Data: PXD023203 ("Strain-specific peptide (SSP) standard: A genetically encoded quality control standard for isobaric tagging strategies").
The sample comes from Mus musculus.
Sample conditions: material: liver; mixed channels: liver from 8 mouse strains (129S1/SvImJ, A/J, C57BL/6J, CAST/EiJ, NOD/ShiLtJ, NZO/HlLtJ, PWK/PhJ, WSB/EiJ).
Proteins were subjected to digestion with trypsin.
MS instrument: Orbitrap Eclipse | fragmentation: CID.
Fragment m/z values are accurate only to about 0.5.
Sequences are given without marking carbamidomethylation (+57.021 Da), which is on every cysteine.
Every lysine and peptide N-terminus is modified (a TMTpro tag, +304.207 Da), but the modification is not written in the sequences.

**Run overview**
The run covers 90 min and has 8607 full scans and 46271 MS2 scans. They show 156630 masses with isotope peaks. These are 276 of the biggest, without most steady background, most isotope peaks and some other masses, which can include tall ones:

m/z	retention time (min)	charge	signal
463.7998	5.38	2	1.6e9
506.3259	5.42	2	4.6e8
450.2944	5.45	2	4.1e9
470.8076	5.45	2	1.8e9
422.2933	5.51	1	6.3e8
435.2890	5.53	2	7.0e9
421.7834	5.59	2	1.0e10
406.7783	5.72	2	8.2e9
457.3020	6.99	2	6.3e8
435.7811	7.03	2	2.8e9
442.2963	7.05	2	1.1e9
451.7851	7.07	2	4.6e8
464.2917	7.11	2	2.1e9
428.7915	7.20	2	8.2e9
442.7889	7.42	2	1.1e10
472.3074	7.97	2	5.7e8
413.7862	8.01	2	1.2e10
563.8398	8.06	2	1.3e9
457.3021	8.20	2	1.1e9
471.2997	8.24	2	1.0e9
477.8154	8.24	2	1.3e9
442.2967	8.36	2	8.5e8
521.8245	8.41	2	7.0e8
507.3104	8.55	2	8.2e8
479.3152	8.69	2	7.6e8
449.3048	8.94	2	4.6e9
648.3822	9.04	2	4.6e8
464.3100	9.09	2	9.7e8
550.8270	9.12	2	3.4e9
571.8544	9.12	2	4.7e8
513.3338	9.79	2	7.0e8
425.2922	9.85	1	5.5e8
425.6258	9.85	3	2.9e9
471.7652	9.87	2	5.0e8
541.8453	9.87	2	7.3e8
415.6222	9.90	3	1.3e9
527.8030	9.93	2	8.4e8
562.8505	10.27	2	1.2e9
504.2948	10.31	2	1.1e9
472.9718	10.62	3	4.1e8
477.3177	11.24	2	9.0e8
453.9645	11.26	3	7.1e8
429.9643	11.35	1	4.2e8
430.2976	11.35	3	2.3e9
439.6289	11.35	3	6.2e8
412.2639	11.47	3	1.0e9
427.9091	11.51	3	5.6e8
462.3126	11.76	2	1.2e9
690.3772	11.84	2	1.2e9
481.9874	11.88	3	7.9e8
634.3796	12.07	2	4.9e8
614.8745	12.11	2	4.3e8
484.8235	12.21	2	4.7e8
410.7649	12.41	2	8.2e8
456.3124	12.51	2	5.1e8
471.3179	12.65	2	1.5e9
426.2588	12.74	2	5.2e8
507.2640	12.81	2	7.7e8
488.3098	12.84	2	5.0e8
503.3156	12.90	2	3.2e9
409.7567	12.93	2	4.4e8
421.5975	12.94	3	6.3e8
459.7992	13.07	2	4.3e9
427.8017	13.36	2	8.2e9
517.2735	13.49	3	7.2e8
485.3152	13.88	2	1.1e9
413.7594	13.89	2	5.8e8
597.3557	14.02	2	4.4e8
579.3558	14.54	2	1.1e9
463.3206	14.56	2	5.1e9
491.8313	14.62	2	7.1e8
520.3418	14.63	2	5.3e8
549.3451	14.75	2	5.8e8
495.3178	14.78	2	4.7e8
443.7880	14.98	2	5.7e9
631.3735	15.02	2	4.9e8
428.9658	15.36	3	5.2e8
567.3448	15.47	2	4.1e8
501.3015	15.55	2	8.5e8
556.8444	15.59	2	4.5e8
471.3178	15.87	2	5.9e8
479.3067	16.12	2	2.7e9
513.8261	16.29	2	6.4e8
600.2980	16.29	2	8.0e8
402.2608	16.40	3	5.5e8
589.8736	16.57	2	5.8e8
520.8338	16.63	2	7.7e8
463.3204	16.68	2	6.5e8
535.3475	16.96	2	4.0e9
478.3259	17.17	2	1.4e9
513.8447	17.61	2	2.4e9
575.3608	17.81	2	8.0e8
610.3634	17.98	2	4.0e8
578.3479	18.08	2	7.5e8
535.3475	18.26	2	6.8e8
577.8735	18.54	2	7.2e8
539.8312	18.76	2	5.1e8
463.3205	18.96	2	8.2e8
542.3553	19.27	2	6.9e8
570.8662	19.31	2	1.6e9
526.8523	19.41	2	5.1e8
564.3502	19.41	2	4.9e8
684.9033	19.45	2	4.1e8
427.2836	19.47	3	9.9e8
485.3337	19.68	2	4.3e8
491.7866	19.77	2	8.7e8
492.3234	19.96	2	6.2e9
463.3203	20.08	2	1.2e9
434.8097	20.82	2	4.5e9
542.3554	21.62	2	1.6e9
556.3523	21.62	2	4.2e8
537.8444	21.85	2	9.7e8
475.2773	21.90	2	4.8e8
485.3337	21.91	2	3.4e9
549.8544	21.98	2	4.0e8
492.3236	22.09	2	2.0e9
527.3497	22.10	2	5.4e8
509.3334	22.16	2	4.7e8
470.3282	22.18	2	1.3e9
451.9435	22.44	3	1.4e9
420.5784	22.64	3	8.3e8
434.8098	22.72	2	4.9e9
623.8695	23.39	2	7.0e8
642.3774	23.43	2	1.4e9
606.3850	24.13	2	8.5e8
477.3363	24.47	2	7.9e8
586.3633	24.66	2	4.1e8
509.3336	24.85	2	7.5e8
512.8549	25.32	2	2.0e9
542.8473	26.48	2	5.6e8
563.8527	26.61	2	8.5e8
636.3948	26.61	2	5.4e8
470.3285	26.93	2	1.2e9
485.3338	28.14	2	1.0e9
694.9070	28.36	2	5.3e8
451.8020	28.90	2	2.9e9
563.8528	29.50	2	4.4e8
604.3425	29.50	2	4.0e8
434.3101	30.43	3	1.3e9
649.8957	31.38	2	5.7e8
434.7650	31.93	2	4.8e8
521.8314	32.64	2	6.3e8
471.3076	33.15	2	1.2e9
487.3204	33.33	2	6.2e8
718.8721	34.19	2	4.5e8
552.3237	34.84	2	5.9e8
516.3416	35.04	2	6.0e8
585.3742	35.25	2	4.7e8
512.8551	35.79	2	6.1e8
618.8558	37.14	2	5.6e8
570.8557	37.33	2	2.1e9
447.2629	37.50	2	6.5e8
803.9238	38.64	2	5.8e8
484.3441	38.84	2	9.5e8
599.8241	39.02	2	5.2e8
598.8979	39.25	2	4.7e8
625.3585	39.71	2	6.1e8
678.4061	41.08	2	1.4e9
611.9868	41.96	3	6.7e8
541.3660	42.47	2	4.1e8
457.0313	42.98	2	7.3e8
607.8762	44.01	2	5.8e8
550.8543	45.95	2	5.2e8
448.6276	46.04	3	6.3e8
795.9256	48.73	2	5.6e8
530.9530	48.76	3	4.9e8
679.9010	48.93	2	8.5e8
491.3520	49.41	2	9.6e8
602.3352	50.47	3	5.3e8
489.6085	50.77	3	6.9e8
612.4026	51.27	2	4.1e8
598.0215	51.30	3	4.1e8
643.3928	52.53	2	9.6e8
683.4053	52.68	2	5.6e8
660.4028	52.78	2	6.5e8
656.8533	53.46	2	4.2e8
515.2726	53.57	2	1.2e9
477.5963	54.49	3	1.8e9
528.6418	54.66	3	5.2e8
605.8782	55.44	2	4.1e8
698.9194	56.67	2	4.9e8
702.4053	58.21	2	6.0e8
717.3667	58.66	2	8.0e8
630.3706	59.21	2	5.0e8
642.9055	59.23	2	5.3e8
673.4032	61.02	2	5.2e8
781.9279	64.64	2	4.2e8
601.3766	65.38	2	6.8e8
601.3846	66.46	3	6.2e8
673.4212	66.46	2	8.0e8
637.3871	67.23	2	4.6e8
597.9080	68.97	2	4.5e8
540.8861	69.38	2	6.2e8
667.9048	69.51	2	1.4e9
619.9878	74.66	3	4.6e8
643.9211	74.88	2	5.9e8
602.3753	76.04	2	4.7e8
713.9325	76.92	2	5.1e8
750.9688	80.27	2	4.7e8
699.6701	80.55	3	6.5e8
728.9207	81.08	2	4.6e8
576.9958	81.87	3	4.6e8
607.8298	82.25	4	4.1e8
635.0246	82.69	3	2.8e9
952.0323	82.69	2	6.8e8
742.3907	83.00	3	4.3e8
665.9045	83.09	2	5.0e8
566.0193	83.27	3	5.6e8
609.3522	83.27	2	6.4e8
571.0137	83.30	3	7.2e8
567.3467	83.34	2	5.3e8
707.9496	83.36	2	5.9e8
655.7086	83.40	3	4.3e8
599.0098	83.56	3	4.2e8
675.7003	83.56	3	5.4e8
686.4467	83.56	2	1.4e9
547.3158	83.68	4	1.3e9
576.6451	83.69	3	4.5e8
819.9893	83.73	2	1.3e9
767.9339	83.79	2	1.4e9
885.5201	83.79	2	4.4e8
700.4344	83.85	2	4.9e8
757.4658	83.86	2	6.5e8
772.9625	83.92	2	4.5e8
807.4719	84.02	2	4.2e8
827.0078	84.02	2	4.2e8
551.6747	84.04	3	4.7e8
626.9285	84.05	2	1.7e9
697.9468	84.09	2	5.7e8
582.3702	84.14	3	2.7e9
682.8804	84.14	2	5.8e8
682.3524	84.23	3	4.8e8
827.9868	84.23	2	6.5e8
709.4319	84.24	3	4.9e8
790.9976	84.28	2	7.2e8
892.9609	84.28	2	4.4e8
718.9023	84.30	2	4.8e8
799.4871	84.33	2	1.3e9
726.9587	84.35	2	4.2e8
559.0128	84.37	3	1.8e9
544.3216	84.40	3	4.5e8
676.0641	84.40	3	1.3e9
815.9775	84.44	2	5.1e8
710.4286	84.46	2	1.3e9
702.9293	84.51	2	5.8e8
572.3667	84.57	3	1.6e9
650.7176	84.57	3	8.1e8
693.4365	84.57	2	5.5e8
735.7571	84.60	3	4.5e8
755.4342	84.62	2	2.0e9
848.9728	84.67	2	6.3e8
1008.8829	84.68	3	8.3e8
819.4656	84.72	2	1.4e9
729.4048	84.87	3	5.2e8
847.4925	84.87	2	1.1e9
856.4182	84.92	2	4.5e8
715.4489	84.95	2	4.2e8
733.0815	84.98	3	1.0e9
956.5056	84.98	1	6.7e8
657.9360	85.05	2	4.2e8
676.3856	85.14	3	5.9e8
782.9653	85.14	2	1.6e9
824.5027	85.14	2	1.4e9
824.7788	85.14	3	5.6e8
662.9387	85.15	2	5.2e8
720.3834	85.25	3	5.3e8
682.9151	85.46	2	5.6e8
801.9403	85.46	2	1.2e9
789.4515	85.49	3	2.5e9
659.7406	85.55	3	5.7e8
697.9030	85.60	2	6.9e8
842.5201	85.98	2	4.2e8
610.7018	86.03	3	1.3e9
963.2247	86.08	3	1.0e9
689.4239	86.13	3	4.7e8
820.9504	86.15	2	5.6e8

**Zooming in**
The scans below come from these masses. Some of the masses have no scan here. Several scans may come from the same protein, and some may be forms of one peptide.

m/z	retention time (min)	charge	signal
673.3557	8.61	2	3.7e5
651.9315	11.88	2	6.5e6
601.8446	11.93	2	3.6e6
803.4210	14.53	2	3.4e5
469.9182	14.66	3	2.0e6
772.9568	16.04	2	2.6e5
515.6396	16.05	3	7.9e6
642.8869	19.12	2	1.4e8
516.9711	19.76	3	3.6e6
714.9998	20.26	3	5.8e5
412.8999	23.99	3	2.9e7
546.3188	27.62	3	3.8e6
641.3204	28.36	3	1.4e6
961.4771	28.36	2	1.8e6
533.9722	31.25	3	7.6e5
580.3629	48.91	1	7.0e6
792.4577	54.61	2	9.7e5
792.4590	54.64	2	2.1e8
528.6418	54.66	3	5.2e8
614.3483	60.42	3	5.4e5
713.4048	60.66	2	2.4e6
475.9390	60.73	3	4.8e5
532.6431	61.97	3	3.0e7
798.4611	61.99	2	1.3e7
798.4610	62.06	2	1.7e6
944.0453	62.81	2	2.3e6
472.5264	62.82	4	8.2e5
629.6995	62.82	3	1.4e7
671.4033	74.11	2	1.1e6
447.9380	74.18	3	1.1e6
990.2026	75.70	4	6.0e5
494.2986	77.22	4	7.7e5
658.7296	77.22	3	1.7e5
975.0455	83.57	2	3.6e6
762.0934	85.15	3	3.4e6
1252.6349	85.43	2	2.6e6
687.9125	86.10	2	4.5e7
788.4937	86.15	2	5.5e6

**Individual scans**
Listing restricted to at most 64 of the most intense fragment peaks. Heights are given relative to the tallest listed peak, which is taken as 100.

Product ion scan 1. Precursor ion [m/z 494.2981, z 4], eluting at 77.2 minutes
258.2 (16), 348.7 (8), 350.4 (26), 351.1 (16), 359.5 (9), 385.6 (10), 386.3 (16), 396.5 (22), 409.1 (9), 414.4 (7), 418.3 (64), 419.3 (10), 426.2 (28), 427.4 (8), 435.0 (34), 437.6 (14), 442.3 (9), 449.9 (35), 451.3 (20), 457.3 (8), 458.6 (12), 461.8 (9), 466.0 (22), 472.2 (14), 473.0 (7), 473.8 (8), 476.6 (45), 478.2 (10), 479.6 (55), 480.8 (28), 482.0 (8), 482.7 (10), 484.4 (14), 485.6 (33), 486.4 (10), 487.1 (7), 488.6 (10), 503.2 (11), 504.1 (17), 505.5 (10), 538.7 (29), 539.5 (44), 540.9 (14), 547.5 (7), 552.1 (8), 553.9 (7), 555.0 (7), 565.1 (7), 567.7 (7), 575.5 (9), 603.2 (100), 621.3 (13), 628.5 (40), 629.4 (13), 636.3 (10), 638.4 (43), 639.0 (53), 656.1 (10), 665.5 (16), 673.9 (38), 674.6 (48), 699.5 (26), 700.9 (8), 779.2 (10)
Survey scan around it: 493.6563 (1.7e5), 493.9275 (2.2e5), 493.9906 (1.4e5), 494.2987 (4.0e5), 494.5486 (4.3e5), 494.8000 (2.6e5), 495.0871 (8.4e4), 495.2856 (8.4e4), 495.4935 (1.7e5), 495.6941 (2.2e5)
Leading candidate: LPLAAQAHPFRPPVR, 99%
From: Inter alpha-trypsin inhibitor, heavy chain 4 (Itih4, A6X935)
Peak labels: 418.3 b1+, 419.3 b1+ isotope, 435.0 y7++, 449.9 y12+++ or b6++, 476.6 b7-H2O++, 485.6 b7++, 503.2 y8++ or b11+++, 538.7 y9++, 553.9 b8++, 603.2 y10++, 628.5 b3+, 629.4 b3+ isotope, 638.4 y11++, 673.9 y12++, 699.5 b4+, 779.2 y14++

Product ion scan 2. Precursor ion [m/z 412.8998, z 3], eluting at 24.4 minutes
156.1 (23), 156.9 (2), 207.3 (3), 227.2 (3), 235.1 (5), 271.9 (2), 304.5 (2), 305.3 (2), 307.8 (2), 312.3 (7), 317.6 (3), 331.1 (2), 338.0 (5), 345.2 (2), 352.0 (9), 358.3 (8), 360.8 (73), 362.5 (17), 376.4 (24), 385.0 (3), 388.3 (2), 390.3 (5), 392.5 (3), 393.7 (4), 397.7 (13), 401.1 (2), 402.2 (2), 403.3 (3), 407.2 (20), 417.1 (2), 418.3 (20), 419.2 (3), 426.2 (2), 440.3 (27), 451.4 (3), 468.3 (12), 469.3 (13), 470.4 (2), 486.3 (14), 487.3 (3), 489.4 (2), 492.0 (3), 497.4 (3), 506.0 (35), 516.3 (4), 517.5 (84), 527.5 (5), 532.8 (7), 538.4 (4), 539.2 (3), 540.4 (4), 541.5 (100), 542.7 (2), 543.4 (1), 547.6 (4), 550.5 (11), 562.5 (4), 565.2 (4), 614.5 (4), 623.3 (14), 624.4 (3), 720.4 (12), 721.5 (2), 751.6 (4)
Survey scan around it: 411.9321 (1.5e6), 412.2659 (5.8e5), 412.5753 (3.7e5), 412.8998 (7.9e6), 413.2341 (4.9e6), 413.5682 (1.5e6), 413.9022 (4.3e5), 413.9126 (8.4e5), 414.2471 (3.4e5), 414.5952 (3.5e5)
Leading candidate: LVPHQMAH, 99%
From: Cytochrome c oxidase subunit 5B, mitochondrial (Cox5b, P19536)
Peak labels: 156.1 y1+, 227.2 y2+, 312.3 y5++, 358.3 y3+, 360.8 y6++, 376.4 b4++, 407.2 prec-H2O+++, 418.3 b1+, 419.2 b1+ isotope, 440.3 b5++, 469.3 y4-NH3+, 470.4 y4-NH3+ isotope, 486.3 y4+, 487.3 y4+ isotope, 506.0 b6++, 517.5 b2+, 541.5 b7++, 614.5 b3+, 623.3 y5+, 624.4 y5+ isotope, 720.4 y6+, 721.5 y6+ isotope, 751.6 b4+

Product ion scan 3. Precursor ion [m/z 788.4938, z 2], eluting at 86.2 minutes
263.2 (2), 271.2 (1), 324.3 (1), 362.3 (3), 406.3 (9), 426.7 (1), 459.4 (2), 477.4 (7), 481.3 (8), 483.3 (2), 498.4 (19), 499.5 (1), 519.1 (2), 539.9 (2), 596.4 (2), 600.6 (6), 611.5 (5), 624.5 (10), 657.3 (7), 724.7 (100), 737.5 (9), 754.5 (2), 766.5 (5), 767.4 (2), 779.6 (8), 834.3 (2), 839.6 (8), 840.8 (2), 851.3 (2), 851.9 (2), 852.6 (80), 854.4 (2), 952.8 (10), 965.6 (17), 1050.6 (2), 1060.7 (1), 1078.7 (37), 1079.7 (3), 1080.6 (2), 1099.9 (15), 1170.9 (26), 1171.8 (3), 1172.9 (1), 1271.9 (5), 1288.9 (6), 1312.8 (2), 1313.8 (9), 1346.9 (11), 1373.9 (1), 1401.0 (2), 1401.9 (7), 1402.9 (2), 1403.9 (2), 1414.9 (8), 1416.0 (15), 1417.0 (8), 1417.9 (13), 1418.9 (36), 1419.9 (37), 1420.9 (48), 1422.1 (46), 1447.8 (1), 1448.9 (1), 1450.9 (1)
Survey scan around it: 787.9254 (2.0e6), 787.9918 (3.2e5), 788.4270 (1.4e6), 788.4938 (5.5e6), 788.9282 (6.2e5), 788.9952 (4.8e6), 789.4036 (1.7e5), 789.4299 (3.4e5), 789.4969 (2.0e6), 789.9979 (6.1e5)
Leading candidate: TAFLDLLPLIR, 99%
From: Peroxisomal acyl-coenzyme A oxidase 2 (Acox2, Q9QXD1)
Peak labels: 406.3 b1+, 459.4 b2-H2O+, 477.4 b2+, 481.3 y4-NH3+, 498.4 y4+, 499.5 y4+ isotope, 596.4 a3+, 611.5 y5+, 624.5 b3+, 724.7 y6+, 737.5 b4+, 779.6 prec-H2O++, 839.6 y7+, 840.8 y7+ isotope, 852.6 b5+, 952.8 y8+, 965.6 b6+, 1060.7 b7-H2O+, 1078.7 b7+, 1079.7 b7+ isotope, 1099.9 y9+, 1170.9 y10+, 1171.8 y10+ isotope, 1271.9 b9-NH3+, 1288.9 b9+, 1401.9 b10+, 1402.9 b10+ isotope

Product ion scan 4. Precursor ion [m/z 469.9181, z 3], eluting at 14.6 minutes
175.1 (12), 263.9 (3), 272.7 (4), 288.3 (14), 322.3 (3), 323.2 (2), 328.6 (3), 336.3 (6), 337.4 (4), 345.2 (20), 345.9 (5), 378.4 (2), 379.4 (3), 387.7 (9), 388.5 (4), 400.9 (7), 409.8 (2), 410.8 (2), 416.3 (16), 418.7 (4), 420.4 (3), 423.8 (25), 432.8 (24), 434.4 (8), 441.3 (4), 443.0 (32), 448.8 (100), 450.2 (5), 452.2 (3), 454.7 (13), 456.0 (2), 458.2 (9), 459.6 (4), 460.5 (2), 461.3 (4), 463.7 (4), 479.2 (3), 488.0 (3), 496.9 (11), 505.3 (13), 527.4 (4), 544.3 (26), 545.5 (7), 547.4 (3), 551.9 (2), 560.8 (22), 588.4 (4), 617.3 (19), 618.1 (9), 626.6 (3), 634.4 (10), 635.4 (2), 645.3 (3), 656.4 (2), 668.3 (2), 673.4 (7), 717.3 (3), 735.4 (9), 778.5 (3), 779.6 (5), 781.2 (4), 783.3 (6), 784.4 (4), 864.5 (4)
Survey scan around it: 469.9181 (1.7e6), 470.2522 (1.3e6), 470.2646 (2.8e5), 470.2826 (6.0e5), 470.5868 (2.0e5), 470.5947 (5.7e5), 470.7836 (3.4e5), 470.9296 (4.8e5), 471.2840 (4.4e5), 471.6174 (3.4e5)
Leading candidate: EAT(+27.99)TEQQLR, 70%; else EATT(+27.99)EQQLR, 20%
Too few site-determining ions to place the modification firmly.
From: Betaine--homocysteine S-methyltransferase 1 (Bhmt, O35490)
Peak labels for the first candidate: 175.1 y1+, 272.7 y4++, 288.3 y2+, 387.7 y6++, 416.3 y3+, 423.8 b5-H2O++, 432.8 b5++, 434.4 b1+, 452.2 y7++, 496.9 b6++, 505.3 b2+, 544.3 y4+, 545.5 y4+ isotope, 560.8 b7++, 617.3 b8++, 634.4 b3+, 635.4 b3+ isotope, 673.4 y5+, 735.4 b4+, 864.5 b5+

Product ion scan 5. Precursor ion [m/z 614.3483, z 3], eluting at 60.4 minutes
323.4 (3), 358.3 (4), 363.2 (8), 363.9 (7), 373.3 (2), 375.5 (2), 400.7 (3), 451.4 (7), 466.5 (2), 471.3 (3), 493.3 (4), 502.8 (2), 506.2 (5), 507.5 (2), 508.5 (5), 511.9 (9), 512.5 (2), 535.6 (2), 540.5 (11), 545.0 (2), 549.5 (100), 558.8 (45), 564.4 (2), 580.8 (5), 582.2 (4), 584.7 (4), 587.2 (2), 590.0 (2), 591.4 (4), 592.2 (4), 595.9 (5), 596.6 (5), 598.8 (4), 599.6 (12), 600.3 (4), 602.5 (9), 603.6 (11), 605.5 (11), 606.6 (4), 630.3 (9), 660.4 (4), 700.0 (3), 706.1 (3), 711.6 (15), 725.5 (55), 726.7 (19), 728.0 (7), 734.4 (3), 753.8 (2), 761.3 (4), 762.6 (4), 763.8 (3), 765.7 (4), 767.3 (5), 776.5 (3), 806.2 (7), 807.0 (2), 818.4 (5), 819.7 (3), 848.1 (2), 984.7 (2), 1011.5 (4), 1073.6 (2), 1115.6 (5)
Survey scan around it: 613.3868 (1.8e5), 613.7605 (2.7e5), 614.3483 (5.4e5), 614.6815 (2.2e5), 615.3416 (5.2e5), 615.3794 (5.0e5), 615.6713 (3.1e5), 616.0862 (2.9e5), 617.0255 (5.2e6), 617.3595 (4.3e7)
Leading candidate: GQGLTGPSLPPGTPTR as its M+1 isotope, 45%; else anything else, 55%
From: Peroxisomal bifunctional enzyme (Ehhadh, Q9DBM2), if the peptide is right
Peak labels: 363.2 y7++, 373.3 y3+, 511.9 y10++, 540.5 y11++, 549.5 b9-H2O++, 558.8 b9++, 660.4 b4+, 725.5 y7+, 726.7 y7+ isotope, 761.3 b5+, 818.4 b6+, 1115.6 b9+

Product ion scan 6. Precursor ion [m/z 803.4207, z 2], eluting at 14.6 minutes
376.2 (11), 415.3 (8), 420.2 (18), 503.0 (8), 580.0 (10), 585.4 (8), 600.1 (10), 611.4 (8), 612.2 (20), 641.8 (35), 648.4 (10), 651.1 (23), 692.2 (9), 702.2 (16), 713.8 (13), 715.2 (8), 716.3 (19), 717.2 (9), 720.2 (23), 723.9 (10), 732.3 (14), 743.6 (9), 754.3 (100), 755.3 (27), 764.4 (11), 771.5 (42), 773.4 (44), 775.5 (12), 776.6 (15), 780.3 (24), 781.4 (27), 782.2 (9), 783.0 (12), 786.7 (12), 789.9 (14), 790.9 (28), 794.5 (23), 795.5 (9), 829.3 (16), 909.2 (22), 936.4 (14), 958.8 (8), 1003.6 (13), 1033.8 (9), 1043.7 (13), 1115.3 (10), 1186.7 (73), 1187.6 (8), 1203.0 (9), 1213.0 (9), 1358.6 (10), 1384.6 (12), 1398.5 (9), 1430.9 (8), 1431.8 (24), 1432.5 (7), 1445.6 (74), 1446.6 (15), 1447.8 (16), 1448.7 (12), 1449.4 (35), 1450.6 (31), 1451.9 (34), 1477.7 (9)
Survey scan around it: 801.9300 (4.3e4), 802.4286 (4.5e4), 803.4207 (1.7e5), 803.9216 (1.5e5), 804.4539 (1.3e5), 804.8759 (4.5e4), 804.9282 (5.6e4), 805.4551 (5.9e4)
Leading candidate: DATQHTQTLMR, 99%
From: Peroxisomal acyl-coenzyme A oxidase 2 (Acox2, Q9QXD1)
Peak labels: 420.2 b1+, 648.4 y5+, 720.2 b4+, 794.5 prec-H2O++, 1115.3 y9+, 1186.7 y10+, 1431.8 b10+

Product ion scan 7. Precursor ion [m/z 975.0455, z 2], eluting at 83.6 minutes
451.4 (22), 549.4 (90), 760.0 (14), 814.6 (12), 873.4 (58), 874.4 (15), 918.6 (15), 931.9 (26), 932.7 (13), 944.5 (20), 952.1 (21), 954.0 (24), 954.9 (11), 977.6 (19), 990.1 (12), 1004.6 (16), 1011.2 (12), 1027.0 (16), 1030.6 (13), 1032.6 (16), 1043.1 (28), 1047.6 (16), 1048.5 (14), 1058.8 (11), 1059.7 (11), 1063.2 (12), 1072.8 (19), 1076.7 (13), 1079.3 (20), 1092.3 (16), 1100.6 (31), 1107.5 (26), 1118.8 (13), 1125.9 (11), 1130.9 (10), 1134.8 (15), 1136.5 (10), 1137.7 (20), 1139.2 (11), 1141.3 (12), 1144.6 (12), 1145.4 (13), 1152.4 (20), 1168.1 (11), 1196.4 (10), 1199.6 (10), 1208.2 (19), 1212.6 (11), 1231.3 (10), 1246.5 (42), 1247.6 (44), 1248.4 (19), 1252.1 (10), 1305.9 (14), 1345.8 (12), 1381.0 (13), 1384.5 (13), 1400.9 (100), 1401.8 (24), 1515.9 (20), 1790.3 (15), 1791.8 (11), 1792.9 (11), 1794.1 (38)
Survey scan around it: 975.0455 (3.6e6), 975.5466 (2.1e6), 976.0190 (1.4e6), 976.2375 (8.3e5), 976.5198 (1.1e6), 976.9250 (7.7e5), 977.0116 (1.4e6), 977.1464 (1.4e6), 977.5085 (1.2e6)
Leading candidate: EDPNLVPSIS(+27.99)NK, 70%; else EDPNLVPS(+27.99)ISNK, 20%
Too few site-determining ions to place the modification firmly.
From: Cytochrome c oxidase subunit 5B, mitochondrial (Cox5b, P19536)
Peak labels for the first candidate: 451.4 y1+, 549.4 b2+, 873.4 b5+, 874.4 b5+ isotope, 977.6 y6+, 1076.7 y7+, 1400.9 y10+, 1401.8 y10+ isotope, 1515.9 y11+

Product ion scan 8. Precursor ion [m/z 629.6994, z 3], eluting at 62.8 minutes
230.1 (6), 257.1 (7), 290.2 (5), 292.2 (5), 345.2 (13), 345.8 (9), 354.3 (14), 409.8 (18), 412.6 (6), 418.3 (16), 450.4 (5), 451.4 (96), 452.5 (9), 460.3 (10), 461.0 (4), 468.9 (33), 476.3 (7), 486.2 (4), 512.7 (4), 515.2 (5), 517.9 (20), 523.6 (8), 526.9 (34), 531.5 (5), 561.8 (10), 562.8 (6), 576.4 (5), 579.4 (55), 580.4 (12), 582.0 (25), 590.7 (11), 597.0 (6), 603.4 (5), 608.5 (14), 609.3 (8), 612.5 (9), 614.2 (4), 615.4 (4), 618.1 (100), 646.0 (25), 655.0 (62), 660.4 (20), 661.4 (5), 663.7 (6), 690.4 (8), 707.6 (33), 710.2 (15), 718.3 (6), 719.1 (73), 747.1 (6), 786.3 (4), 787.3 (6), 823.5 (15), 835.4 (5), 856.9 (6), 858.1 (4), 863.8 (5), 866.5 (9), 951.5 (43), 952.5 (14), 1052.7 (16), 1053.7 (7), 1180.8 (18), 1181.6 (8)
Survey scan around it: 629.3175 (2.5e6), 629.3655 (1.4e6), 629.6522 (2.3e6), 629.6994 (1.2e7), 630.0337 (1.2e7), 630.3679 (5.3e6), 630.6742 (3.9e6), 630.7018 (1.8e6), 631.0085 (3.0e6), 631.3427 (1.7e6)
Leading candidate: ILEYQTQQQK, 99%
From: Peroxisomal acyl-coenzyme A oxidase 2 (Acox2, Q9QXD1)
Peak labels: 354.3 y3++, 418.3 b1+, 451.4 y1+, 452.5 y1+ isotope, 468.9 y5++, 476.3 b5++, 517.9 b6-H2O++, 526.9 b6++, 531.5 b2+, 579.4 y2+, 580.4 y2+ isotope, 582.0 b7-H2O++, 590.7 b7++, 646.0 b8-H2O++, 655.0 b8++, 660.4 b3+, 661.4 b3+ isotope, 690.4 y3-NH3+, 707.6 y3+, 710.2 b9-H2O++, 719.1 b9++, 823.5 b4+, 835.4 y4+, 951.5 b5+, 952.5 b5+ isotope, 1052.7 b6+, 1053.7 b6+ isotope, 1180.8 b7+, 1181.6 b7+ isotope

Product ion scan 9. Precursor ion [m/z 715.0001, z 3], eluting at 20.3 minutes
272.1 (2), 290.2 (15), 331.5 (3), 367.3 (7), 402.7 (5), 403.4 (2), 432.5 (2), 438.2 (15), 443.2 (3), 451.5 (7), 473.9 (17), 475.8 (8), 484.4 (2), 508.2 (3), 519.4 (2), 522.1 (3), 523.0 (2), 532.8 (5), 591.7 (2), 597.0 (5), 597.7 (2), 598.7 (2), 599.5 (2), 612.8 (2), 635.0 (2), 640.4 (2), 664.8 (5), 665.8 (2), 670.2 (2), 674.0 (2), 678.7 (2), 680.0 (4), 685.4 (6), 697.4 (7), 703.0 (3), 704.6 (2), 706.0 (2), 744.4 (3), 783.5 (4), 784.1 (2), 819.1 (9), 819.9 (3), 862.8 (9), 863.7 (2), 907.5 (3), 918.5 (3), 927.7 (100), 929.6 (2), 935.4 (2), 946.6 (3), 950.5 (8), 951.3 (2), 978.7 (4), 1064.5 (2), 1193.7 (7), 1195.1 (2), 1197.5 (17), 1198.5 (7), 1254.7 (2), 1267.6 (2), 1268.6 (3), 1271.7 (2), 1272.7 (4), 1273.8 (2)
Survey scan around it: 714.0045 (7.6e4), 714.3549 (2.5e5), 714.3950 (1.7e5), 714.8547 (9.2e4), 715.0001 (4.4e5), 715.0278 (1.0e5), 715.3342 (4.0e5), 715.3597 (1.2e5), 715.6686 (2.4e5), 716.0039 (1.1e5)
Leading candidate: no confident match

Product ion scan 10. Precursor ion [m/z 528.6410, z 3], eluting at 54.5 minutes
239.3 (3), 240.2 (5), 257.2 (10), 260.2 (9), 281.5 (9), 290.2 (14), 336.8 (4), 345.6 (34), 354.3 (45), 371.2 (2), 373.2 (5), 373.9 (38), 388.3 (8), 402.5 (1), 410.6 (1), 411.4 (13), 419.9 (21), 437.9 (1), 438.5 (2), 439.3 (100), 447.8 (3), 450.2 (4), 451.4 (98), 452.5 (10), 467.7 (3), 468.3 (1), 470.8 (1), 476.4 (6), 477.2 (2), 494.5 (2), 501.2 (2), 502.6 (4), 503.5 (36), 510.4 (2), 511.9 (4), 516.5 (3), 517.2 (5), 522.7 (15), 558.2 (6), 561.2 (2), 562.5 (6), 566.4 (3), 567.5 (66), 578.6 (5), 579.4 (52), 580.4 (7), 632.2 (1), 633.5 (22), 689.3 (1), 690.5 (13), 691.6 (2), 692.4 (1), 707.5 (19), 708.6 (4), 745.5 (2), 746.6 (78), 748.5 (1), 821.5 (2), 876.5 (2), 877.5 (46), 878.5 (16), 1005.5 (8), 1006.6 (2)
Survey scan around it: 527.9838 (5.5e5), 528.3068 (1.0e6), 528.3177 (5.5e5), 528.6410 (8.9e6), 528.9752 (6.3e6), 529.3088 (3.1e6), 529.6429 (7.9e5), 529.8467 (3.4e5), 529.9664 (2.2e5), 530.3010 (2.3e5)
Leading candidate: GAAELMQQK, 99%
From: Betaine--homocysteine S-methyltransferase 1 (Bhmt, O35490)
Peak labels: 290.2 y2++, 354.3 y3++, 373.9 b5++, 411.4 y4-NH3++, 419.9 y4++, 439.3 b6++, 451.4 y1+, 452.5 y1+ isotope, 503.5 b7++, 522.7 prec-H2O+++, 567.5 b8++, 579.4 y2+, 580.4 y2+ isotope, 690.5 y3-NH3+, 691.6 y3-NH3+ isotope, 707.5 y3+, 708.6 y3+ isotope, 877.5 b6+, 878.5 b6+ isotope, 1005.5 b7+, 1006.6 b7+ isotope

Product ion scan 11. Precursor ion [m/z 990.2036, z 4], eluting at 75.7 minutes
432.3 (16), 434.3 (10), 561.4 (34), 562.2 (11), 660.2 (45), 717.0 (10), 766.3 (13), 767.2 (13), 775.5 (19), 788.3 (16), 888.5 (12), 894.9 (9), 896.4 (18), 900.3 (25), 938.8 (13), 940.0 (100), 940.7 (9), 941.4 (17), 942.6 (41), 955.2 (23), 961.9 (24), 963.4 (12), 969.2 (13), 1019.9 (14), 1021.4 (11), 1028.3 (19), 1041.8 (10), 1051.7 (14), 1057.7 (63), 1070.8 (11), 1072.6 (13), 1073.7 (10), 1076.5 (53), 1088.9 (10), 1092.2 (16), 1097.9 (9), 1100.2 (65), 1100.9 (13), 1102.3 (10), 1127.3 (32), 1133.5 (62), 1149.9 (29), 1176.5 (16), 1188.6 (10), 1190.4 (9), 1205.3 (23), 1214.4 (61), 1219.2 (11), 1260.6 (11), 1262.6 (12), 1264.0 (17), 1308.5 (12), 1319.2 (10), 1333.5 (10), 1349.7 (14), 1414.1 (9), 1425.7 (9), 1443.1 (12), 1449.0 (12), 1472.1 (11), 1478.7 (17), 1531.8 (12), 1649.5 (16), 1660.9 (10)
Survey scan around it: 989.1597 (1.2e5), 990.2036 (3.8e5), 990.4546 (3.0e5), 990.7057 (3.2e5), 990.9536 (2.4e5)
Leading candidate: EPEDINADDEVEDTCDNKEDDLGAVEEQR, 99%
From: Oxysterol-binding protein (Osbpl11, G5E8A0)
Peak labels: 432.3 y3+, 434.3 b1+, 561.4 y4+, 660.2 y5+ or b3+, 788.3 y7+, 888.5 b5+ or b13++, 938.8 b14++, 961.9 y14++, 1041.8 y15++, 1076.5 b16++, 1092.2 y16++, 1100.2 y26+++, 1133.5 b17++, 1149.9 y17++, 1188.6 b8+, 1214.4 y18++, 1260.6 y11+, 1264.0 y19++, 1319.2 y20-H2O++, 1349.7 b18++, 1414.1 b19++, 1443.1 y22++, 1472.1 b20++, 1478.7 y23++, 1649.5 y26++ or b24++

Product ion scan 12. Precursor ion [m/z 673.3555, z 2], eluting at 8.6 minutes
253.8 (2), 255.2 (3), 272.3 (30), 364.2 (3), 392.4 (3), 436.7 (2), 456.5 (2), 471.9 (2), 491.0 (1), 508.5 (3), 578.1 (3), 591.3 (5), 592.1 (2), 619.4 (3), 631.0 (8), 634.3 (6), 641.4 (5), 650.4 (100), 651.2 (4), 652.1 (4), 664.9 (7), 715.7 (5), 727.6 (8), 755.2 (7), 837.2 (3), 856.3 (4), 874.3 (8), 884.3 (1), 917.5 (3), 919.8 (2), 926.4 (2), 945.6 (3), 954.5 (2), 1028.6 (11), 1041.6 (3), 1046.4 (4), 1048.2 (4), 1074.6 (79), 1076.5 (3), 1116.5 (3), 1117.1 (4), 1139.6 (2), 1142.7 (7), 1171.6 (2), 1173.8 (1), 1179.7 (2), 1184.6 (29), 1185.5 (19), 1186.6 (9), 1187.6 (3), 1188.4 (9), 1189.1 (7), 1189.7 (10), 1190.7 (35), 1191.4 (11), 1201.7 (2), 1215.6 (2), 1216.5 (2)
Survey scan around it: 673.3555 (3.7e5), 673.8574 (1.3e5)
Leading candidate: no peptide assigned

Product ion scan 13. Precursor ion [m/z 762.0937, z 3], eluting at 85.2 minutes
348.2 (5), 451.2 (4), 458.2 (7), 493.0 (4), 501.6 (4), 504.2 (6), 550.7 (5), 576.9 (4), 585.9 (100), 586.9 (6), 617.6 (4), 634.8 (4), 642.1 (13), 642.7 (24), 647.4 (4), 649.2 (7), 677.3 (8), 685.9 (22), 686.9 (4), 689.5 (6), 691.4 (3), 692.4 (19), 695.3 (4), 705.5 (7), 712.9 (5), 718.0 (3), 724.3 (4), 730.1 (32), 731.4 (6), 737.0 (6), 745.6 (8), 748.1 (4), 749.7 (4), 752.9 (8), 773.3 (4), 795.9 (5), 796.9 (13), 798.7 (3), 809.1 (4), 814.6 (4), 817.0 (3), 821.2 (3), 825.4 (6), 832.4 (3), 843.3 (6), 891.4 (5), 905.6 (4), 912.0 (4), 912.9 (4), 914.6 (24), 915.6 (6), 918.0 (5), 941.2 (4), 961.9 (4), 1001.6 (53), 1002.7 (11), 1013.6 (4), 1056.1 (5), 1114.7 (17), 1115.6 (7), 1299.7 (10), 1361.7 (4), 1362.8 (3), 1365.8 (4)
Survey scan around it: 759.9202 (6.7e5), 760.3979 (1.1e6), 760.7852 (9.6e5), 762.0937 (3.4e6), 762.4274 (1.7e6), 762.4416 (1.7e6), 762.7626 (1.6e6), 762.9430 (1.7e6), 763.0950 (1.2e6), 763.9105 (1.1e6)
Leading candidate: LCNPPVNAISPTVITEVR, 99%
From: Peroxisomal bifunctional enzyme (Ehhadh, Q9DBM2)
Peak labels: 504.2 y4+, 585.9 b8++, 642.7 b9++, 677.3 b10-H2O++ or b10-NH3++, 685.9 b10++, 692.4 b3+, 796.9 y15++, 914.6 y8+, 915.6 y8+ isotope, 1001.6 y9+, 1002.7 y9+ isotope, 1114.7 y10+, 1115.6 y10+ isotope, 1299.7 y12+

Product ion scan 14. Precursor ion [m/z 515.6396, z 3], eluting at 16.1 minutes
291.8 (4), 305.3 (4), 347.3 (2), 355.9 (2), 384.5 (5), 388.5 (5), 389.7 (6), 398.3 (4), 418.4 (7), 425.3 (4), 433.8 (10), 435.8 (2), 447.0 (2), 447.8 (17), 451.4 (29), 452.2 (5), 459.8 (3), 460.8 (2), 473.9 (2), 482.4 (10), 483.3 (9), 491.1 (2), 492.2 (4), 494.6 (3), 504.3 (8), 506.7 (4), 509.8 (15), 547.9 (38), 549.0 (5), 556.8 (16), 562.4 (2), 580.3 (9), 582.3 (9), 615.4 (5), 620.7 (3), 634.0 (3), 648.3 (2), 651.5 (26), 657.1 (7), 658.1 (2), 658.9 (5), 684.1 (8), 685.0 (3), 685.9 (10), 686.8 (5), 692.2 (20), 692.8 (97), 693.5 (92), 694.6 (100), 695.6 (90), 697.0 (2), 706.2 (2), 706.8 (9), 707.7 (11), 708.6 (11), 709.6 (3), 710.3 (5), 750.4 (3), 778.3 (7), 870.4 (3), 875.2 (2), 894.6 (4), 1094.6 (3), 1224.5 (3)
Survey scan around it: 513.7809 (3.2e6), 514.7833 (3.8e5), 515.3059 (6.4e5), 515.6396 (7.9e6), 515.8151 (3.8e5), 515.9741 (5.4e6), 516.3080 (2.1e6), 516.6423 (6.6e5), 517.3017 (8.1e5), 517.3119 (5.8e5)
Leading candidate: RGNYVAEK, 95%
From: Betaine--homocysteine S-methyltransferase 1 (Bhmt, O35490)
Peak labels: 398.3 b4++, 447.8 b5++, 451.4 y1+, 452.2 y1+ isotope, 509.8 prec-H2O+++, 547.9 b7++, 562.4 y2-H2O+, 580.3 y2+, 615.4 b3-NH3+, 651.5 y3+, 750.4 y4+, 894.6 b5+, 1094.6 b7+

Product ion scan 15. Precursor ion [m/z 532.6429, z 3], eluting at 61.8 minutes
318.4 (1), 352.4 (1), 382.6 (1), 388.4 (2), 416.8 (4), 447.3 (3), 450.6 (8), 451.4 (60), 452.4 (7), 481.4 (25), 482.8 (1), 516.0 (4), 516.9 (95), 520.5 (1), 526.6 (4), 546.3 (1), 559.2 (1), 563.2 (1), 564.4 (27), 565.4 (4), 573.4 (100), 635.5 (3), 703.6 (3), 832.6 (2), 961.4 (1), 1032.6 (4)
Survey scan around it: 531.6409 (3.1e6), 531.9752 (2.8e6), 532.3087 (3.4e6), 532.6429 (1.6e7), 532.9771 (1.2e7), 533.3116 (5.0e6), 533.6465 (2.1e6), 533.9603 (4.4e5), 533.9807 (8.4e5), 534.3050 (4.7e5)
Leading candidate: SDPVEEAIK, 99%
From: Peroxisomal bifunctional enzyme (Ehhadh, Q9DBM2)
Peak labels: 416.8 b5++, 447.3 y5++, 451.4 y1+, 452.4 y1+ isotope, 481.4 b6++, 516.9 b7++, 564.4 y2+, 565.4 y2+ isotope, 573.4 b8++, 635.5 y3+, 703.6 b4+, 832.6 b5+, 961.4 b6+, 1032.6 b7+

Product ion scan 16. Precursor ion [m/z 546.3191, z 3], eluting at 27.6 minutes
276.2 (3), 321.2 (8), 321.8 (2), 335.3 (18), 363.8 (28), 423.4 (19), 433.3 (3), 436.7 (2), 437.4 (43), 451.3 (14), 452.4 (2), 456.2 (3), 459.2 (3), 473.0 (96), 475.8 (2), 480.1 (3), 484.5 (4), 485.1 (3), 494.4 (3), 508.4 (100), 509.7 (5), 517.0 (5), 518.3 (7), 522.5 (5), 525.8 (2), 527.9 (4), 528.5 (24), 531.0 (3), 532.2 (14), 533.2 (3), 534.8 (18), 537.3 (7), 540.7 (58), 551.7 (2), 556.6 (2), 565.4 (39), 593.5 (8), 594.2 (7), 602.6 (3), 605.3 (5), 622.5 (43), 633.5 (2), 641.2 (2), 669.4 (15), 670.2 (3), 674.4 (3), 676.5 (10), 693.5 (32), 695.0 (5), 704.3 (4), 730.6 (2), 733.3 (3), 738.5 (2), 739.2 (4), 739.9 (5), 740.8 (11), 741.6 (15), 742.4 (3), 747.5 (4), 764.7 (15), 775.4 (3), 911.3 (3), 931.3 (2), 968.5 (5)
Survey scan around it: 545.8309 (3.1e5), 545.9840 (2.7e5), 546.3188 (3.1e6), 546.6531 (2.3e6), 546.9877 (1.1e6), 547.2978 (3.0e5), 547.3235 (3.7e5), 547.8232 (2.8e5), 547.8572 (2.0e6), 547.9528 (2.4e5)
Leading candidate: QVHGFAANGK, 99%
From: Iodotyrosine deiodinase 1 (Iyd, Q9DCX8)
Peak labels: 335.3 b3++, 363.8 b4++, 437.4 b5++, 451.3 y1+, 452.4 y1+ isotope, 473.0 b6++, 508.4 y2+, 540.7 prec-H2O+++, 565.4 b8++, 622.5 y3+, 669.4 b3+, 670.2 b3+ isotope, 676.5 y4-NH3+, 693.5 y4+

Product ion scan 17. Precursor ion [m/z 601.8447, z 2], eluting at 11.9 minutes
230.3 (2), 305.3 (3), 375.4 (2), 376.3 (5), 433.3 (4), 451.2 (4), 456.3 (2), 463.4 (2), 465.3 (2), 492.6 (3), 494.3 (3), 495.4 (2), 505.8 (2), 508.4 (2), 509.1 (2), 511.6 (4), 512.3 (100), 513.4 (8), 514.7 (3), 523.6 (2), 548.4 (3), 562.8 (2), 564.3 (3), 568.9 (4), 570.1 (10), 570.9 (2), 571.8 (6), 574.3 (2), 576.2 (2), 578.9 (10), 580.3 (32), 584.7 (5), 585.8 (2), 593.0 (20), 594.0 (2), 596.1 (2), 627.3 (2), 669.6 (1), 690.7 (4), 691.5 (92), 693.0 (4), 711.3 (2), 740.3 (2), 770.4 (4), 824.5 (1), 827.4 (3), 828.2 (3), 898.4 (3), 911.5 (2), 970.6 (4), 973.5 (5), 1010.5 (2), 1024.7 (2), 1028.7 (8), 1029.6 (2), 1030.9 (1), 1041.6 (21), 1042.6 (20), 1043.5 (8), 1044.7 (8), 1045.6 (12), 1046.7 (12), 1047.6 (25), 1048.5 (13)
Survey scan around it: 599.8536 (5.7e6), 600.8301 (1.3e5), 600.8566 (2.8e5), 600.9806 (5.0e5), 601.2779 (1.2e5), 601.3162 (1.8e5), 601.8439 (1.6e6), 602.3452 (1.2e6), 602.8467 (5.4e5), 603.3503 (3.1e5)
Leading candidate: ASLDHTVR, 99%
From: Peroxisomal bifunctional enzyme (Ehhadh, Q9DBM2)
Peak labels: 375.4 y3+, 376.3 b1+, 494.3 y4-H2O+, 512.3 y4+, 513.4 y4+ isotope, 548.4 a3+, 593.0 prec-H2O++, 691.5 b4+, 827.4 y7+, 1028.7 b7+, 1029.6 b7+ isotope

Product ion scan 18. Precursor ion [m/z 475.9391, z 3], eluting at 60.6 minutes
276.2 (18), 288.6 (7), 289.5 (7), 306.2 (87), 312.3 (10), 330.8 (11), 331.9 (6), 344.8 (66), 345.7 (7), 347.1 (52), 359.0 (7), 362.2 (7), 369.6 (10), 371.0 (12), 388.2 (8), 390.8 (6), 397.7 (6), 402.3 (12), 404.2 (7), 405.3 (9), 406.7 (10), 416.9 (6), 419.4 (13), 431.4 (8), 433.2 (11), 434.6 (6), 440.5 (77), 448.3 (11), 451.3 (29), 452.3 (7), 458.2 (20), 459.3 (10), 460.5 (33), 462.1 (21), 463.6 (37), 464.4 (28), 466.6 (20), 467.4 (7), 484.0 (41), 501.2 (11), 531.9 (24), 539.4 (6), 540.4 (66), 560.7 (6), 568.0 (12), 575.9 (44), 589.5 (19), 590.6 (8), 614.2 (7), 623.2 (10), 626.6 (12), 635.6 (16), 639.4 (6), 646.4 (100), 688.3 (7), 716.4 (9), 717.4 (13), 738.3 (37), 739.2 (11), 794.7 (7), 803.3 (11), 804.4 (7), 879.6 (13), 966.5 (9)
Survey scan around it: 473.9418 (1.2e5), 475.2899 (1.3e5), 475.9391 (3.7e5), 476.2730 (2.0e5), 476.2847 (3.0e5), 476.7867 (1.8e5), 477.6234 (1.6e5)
Leading candidate: VQGVDYLATR, 99%
From: Inter alpha-trypsin inhibitor, heavy chain 4 (Itih4, A6X935)
Peak labels: 276.2 y2+, 312.3 y5++, 347.1 y3+, 369.6 y6++, 402.3 b5++, 404.2 b1+, 419.4 y7++, 460.5 y4+, 484.0 b6++, 540.4 b7++, 575.9 b8++, 589.5 b3+, 590.6 b3+ isotope, 623.2 y5+, 626.6 b9++, 688.3 b4+, 738.3 y6+, 739.2 y6+ isotope, 803.3 b5+, 804.4 b5+ isotope, 966.5 b6+

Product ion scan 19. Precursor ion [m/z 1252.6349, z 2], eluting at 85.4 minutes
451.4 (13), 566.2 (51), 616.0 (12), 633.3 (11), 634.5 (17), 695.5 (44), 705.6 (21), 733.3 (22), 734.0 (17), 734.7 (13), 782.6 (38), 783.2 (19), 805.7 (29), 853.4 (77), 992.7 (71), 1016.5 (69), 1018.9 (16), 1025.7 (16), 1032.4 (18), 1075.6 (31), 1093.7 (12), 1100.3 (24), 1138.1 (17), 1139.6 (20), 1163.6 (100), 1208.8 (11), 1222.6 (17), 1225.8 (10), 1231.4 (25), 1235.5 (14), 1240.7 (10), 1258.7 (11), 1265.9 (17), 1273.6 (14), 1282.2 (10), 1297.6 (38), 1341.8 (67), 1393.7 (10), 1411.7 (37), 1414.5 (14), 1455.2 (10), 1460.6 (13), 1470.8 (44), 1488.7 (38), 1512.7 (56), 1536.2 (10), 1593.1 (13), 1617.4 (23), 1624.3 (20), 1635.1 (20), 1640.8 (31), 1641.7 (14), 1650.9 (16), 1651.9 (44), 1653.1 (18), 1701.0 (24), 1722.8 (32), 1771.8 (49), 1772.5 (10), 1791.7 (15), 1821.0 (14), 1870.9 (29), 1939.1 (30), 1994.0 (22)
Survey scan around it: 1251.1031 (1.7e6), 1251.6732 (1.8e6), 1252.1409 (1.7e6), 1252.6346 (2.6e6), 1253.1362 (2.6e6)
Leading candidate: AGSNVMQTFTFYASEDK, 99%
From: Betaine--homocysteine S-methyltransferase 1 (Bhmt, O35490)
Peak labels: 451.4 y1+, 566.2 y2+, 634.5 b4+, 695.5 y3+, 733.3 b5+, 782.6 y4+, 853.4 y5+, 992.7 b7+, 1016.5 y6+, 1075.6 b8-H2O+, 1093.7 b8+, 1163.6 y7+, 1222.6 b9-H2O+, 1240.7 b9+, 1341.8 b10+, 1393.7 y9-H2O+, 1411.7 y9+, 1470.8 b11-H2O+, 1488.7 b11+, 1512.7 y10+, 1640.8 y11+, 1641.7 y11+ isotope, 1651.9 b12+, 1722.8 b13+, 1771.8 y12+, 1870.9 y13+, 1939.1 b15+

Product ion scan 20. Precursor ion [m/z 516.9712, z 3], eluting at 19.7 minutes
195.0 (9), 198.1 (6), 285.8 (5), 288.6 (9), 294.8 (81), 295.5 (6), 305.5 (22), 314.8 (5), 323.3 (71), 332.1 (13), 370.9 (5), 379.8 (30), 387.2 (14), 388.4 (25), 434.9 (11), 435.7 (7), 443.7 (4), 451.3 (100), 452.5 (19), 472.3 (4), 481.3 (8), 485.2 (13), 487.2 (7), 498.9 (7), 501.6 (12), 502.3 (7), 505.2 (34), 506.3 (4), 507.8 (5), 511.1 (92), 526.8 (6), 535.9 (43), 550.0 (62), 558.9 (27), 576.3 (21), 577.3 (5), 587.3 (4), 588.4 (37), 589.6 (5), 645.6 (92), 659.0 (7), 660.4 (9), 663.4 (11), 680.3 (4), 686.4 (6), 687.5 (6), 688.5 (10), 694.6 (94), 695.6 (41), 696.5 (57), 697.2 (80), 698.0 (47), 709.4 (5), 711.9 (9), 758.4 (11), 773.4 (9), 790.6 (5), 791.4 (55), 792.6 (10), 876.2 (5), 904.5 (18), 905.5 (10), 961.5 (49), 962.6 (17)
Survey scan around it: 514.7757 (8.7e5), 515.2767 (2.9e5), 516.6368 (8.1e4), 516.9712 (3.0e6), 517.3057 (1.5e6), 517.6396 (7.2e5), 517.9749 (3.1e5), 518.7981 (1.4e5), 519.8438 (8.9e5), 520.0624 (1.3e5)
Leading candidate: AEASQLGHK, 99%
From: Talin-1 (Tln1, P26039)
Peak labels: 294.8 y2++, 323.3 b4-H2O++ or y3++, 332.1 b4++, 379.8 y4++, 387.2 b5-H2O++, 451.3 y1+, 472.3 b7-H2O++, 481.3 b7++, 505.2 b2+, 506.3 b2+ isotope, 511.1 prec-H2O+++, 550.0 b8++, 576.3 b3+, 577.3 b3+ isotope, 587.3 y8++, 588.4 y2+, 645.6 y3+, 663.4 b4+, 758.4 y4+, 773.4 b5-H2O+, 791.4 b5+, 792.6 b5+ isotope, 904.5 b6+, 905.5 b6+ isotope, 961.5 b7+, 962.6 b7+ isotope

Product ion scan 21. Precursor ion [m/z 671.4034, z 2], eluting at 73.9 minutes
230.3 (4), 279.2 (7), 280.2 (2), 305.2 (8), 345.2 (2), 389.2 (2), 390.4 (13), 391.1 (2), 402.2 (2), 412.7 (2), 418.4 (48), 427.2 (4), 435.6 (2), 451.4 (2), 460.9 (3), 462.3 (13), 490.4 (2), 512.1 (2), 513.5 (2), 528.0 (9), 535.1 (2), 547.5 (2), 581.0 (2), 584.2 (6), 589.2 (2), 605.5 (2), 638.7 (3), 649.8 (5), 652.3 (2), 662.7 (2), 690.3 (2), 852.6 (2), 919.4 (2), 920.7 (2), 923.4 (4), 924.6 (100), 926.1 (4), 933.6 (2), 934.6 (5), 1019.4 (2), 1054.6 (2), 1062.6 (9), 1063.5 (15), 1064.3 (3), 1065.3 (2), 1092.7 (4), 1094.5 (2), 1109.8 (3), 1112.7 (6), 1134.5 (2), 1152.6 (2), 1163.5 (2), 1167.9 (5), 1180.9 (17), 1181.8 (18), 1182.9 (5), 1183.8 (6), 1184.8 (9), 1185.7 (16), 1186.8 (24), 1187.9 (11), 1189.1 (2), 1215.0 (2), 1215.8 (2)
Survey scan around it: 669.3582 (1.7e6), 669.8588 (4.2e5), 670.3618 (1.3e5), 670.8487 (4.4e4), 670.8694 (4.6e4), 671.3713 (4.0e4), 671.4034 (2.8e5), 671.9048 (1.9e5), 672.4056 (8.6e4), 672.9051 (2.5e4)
Leading candidate: LPHSLAMIR, 95%
From: Peroxisomal bifunctional enzyme (Ehhadh, Q9DBM2)
Peak labels: 390.4 a1+, 402.2 y3-NH3+, 418.4 b1+, 462.3 b6++, 490.4 y4+, 528.0 b7++, 923.4 b6+, 924.6 y8+, 1054.6 b7+, 1167.9 b8+

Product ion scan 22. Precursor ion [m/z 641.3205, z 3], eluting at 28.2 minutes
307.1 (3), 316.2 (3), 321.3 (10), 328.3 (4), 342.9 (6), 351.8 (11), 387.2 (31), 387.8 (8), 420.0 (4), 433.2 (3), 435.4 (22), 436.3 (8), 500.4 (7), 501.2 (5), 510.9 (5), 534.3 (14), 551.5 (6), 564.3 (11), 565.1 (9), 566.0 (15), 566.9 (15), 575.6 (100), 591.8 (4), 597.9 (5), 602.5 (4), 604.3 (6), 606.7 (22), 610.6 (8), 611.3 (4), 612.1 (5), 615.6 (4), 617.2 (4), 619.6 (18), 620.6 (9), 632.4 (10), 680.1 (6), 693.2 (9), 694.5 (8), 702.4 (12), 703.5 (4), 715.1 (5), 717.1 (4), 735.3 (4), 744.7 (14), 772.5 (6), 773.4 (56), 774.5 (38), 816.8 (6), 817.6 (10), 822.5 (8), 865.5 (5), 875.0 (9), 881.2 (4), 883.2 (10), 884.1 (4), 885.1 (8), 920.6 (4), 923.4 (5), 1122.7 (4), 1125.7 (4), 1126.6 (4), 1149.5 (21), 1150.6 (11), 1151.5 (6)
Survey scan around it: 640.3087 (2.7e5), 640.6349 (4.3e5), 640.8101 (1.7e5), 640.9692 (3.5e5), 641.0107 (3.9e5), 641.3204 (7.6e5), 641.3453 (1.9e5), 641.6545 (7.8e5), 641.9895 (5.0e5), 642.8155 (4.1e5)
Leading candidate: QTPAAPETEEEPYR, 99%
From: Metaxin-1 (Mtx1, P47802)
Peak labels: 351.8 b4++, 387.2 b5++, 433.2 b1+, 435.4 y3+, 436.3 y3+ isotope, 500.4 b7++, 534.3 b2+, 564.3 y4+, 575.6 y9++, 693.2 y5+, 702.4 b4+, 703.5 b4+ isotope, 735.3 b11-H2O++, 773.4 b5+, 822.5 y6+, 923.4 y7+, 1149.5 y9+, 1150.6 y9+ isotope

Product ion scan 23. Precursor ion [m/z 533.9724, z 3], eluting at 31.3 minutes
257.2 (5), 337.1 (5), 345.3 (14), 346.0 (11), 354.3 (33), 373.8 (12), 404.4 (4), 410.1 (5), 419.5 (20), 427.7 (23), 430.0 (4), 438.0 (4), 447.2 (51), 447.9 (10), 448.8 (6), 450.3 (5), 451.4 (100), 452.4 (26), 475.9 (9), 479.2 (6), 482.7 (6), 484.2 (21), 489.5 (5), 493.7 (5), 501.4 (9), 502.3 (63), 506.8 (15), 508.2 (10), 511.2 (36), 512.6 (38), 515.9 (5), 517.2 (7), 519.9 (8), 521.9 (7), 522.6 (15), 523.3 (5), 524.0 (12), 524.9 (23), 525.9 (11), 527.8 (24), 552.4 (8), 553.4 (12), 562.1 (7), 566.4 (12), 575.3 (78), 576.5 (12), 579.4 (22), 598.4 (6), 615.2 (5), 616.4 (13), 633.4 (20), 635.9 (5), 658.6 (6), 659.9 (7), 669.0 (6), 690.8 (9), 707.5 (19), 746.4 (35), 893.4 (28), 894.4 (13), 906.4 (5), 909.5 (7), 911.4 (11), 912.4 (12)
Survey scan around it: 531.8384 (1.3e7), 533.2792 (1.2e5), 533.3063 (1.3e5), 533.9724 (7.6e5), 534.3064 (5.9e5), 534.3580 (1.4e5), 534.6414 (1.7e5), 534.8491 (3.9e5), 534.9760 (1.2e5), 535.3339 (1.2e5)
Against scan 10, this peptide measures about 15.99 Da heavier. Recurring here: scan 10's b5++, y1+, y2+, y3+ and y3++. Shifted by that mass, divided by the ion's charge: that scan's b6+ to 893.4, b6++ to 447.2, b7++ to 511.2, b8++ to 575.3, y4++ to 427.7.
Leading candidate: GAAELM(+15.99)QQK, 98%
From: Betaine--homocysteine S-methyltransferase 1 (Bhmt, O35490)
Peak labels: 354.3 y3++, 373.8 b5++, 427.7 y4++, 447.2 b6++, 451.4 y1+, 452.4 y1+ isotope, 502.3 b7-H2O++, 511.2 b7++, 566.4 b8-H2O++, 575.3 b8++, 579.4 y2+, 633.4 b4+, 707.5 y3+, 746.4 b5+, 893.4 b6+, 894.4 b6+ isotope

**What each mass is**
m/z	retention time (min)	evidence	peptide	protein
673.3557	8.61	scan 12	unknown	-
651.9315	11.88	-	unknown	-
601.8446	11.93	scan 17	ASLDHTVR	Ehhadh
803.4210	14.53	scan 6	DATQHTQTLMR	Acox2
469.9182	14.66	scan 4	EAT(+27.99)TEQQLR (site uncertain)	Bhmt
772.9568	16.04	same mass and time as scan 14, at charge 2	RGNYVAEK	Bhmt
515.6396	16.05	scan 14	RGNYVAEK	Bhmt
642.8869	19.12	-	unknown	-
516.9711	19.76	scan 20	AEASQLGHK	Tln1
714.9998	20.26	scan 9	unknown	-
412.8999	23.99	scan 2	LVPHQMAH	Cox5b
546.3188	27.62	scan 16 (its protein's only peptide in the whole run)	QVHGFAANGK	Iyd (rests on one peptide)
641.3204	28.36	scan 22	QTPAAPETEEEPYR	Mtx1
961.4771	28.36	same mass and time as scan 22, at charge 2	QTPAAPETEEEPYR	Mtx1
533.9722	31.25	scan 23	GAAELM(+15.99)QQK	Bhmt
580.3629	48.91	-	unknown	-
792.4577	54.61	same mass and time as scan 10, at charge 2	GAAELMQQK	Bhmt
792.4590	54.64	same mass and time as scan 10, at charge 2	GAAELMQQK	Bhmt
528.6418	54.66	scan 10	GAAELMQQK	Bhmt
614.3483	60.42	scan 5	GQGLTGPSLPPGTPTR as its M+1 isotope (only a guess)	Ehhadh, if the peptide is right
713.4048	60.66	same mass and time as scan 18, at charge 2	VQGVDYLATR	Itih4
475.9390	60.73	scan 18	VQGVDYLATR	Itih4
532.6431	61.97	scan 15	SDPVEEAIK	Ehhadh
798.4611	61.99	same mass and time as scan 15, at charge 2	SDPVEEAIK	Ehhadh
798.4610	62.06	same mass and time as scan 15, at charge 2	SDPVEEAIK	Ehhadh
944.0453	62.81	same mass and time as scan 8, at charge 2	ILEYQTQQQK	Acox2
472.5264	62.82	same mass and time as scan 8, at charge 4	ILEYQTQQQK	Acox2
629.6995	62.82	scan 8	ILEYQTQQQK	Acox2
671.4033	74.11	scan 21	LPHSLAMIR	Ehhadh
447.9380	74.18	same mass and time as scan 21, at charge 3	LPHSLAMIR	Ehhadh
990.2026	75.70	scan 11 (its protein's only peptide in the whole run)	EPEDINADDEVEDTCDNKEDDLGAVEEQR	Osbpl11 (rests on one peptide)
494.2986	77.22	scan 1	LPLAAQAHPFRPPVR	Itih4
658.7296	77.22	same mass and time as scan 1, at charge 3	LPLAAQAHPFRPPVR	Itih4
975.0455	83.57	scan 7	EDPNLVPSIS(+27.99)NK (site uncertain)	Cox5b
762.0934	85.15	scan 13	LCNPPVNAISPTVITEVR	Ehhadh
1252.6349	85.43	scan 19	AGSNVMQTFTFYASEDK	Bhmt
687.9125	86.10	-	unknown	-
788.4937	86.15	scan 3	TAFLDLLPLIR	Acox2

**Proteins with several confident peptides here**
- Scans 1 and 18: 2 peptides of Inter alpha-trypsin inhibitor, heavy chain 4 (Itih4, A6X935). These scans cover residues 618-632 and 911-920 of its 942 residues.
- Scans 2 and 7: 2 peptides of Cytochrome c oxidase subunit 5B, mitochondrial (Cox5b, P19536). These scans cover residues 74-85 and 121-128 of its 128 residues.
- Scans 3, 6 and 8: 3 peptides of Peroxisomal acyl-coenzyme A oxidase 2 (Acox2, Q9QXD1). These scans cover residues 337-346, 513-523 and 607-617 of its 681 residues.
- Scans 4, 10, 14, 19 and 23: 4 peptides of Betaine--homocysteine S-methyltransferase 1 (Bhmt, O35490). These scans cover residues 66-82, 86-93 and 378-395 of its 407 residues.
- Scans 13, 15, 17 and 21: 4 peptides of Peroxisomal bifunctional enzyme (Ehhadh, Q9DBM2). These scans cover residues 7-33, 39-46 and 173-181 of its 718 residues. Scan 5 may belong here too.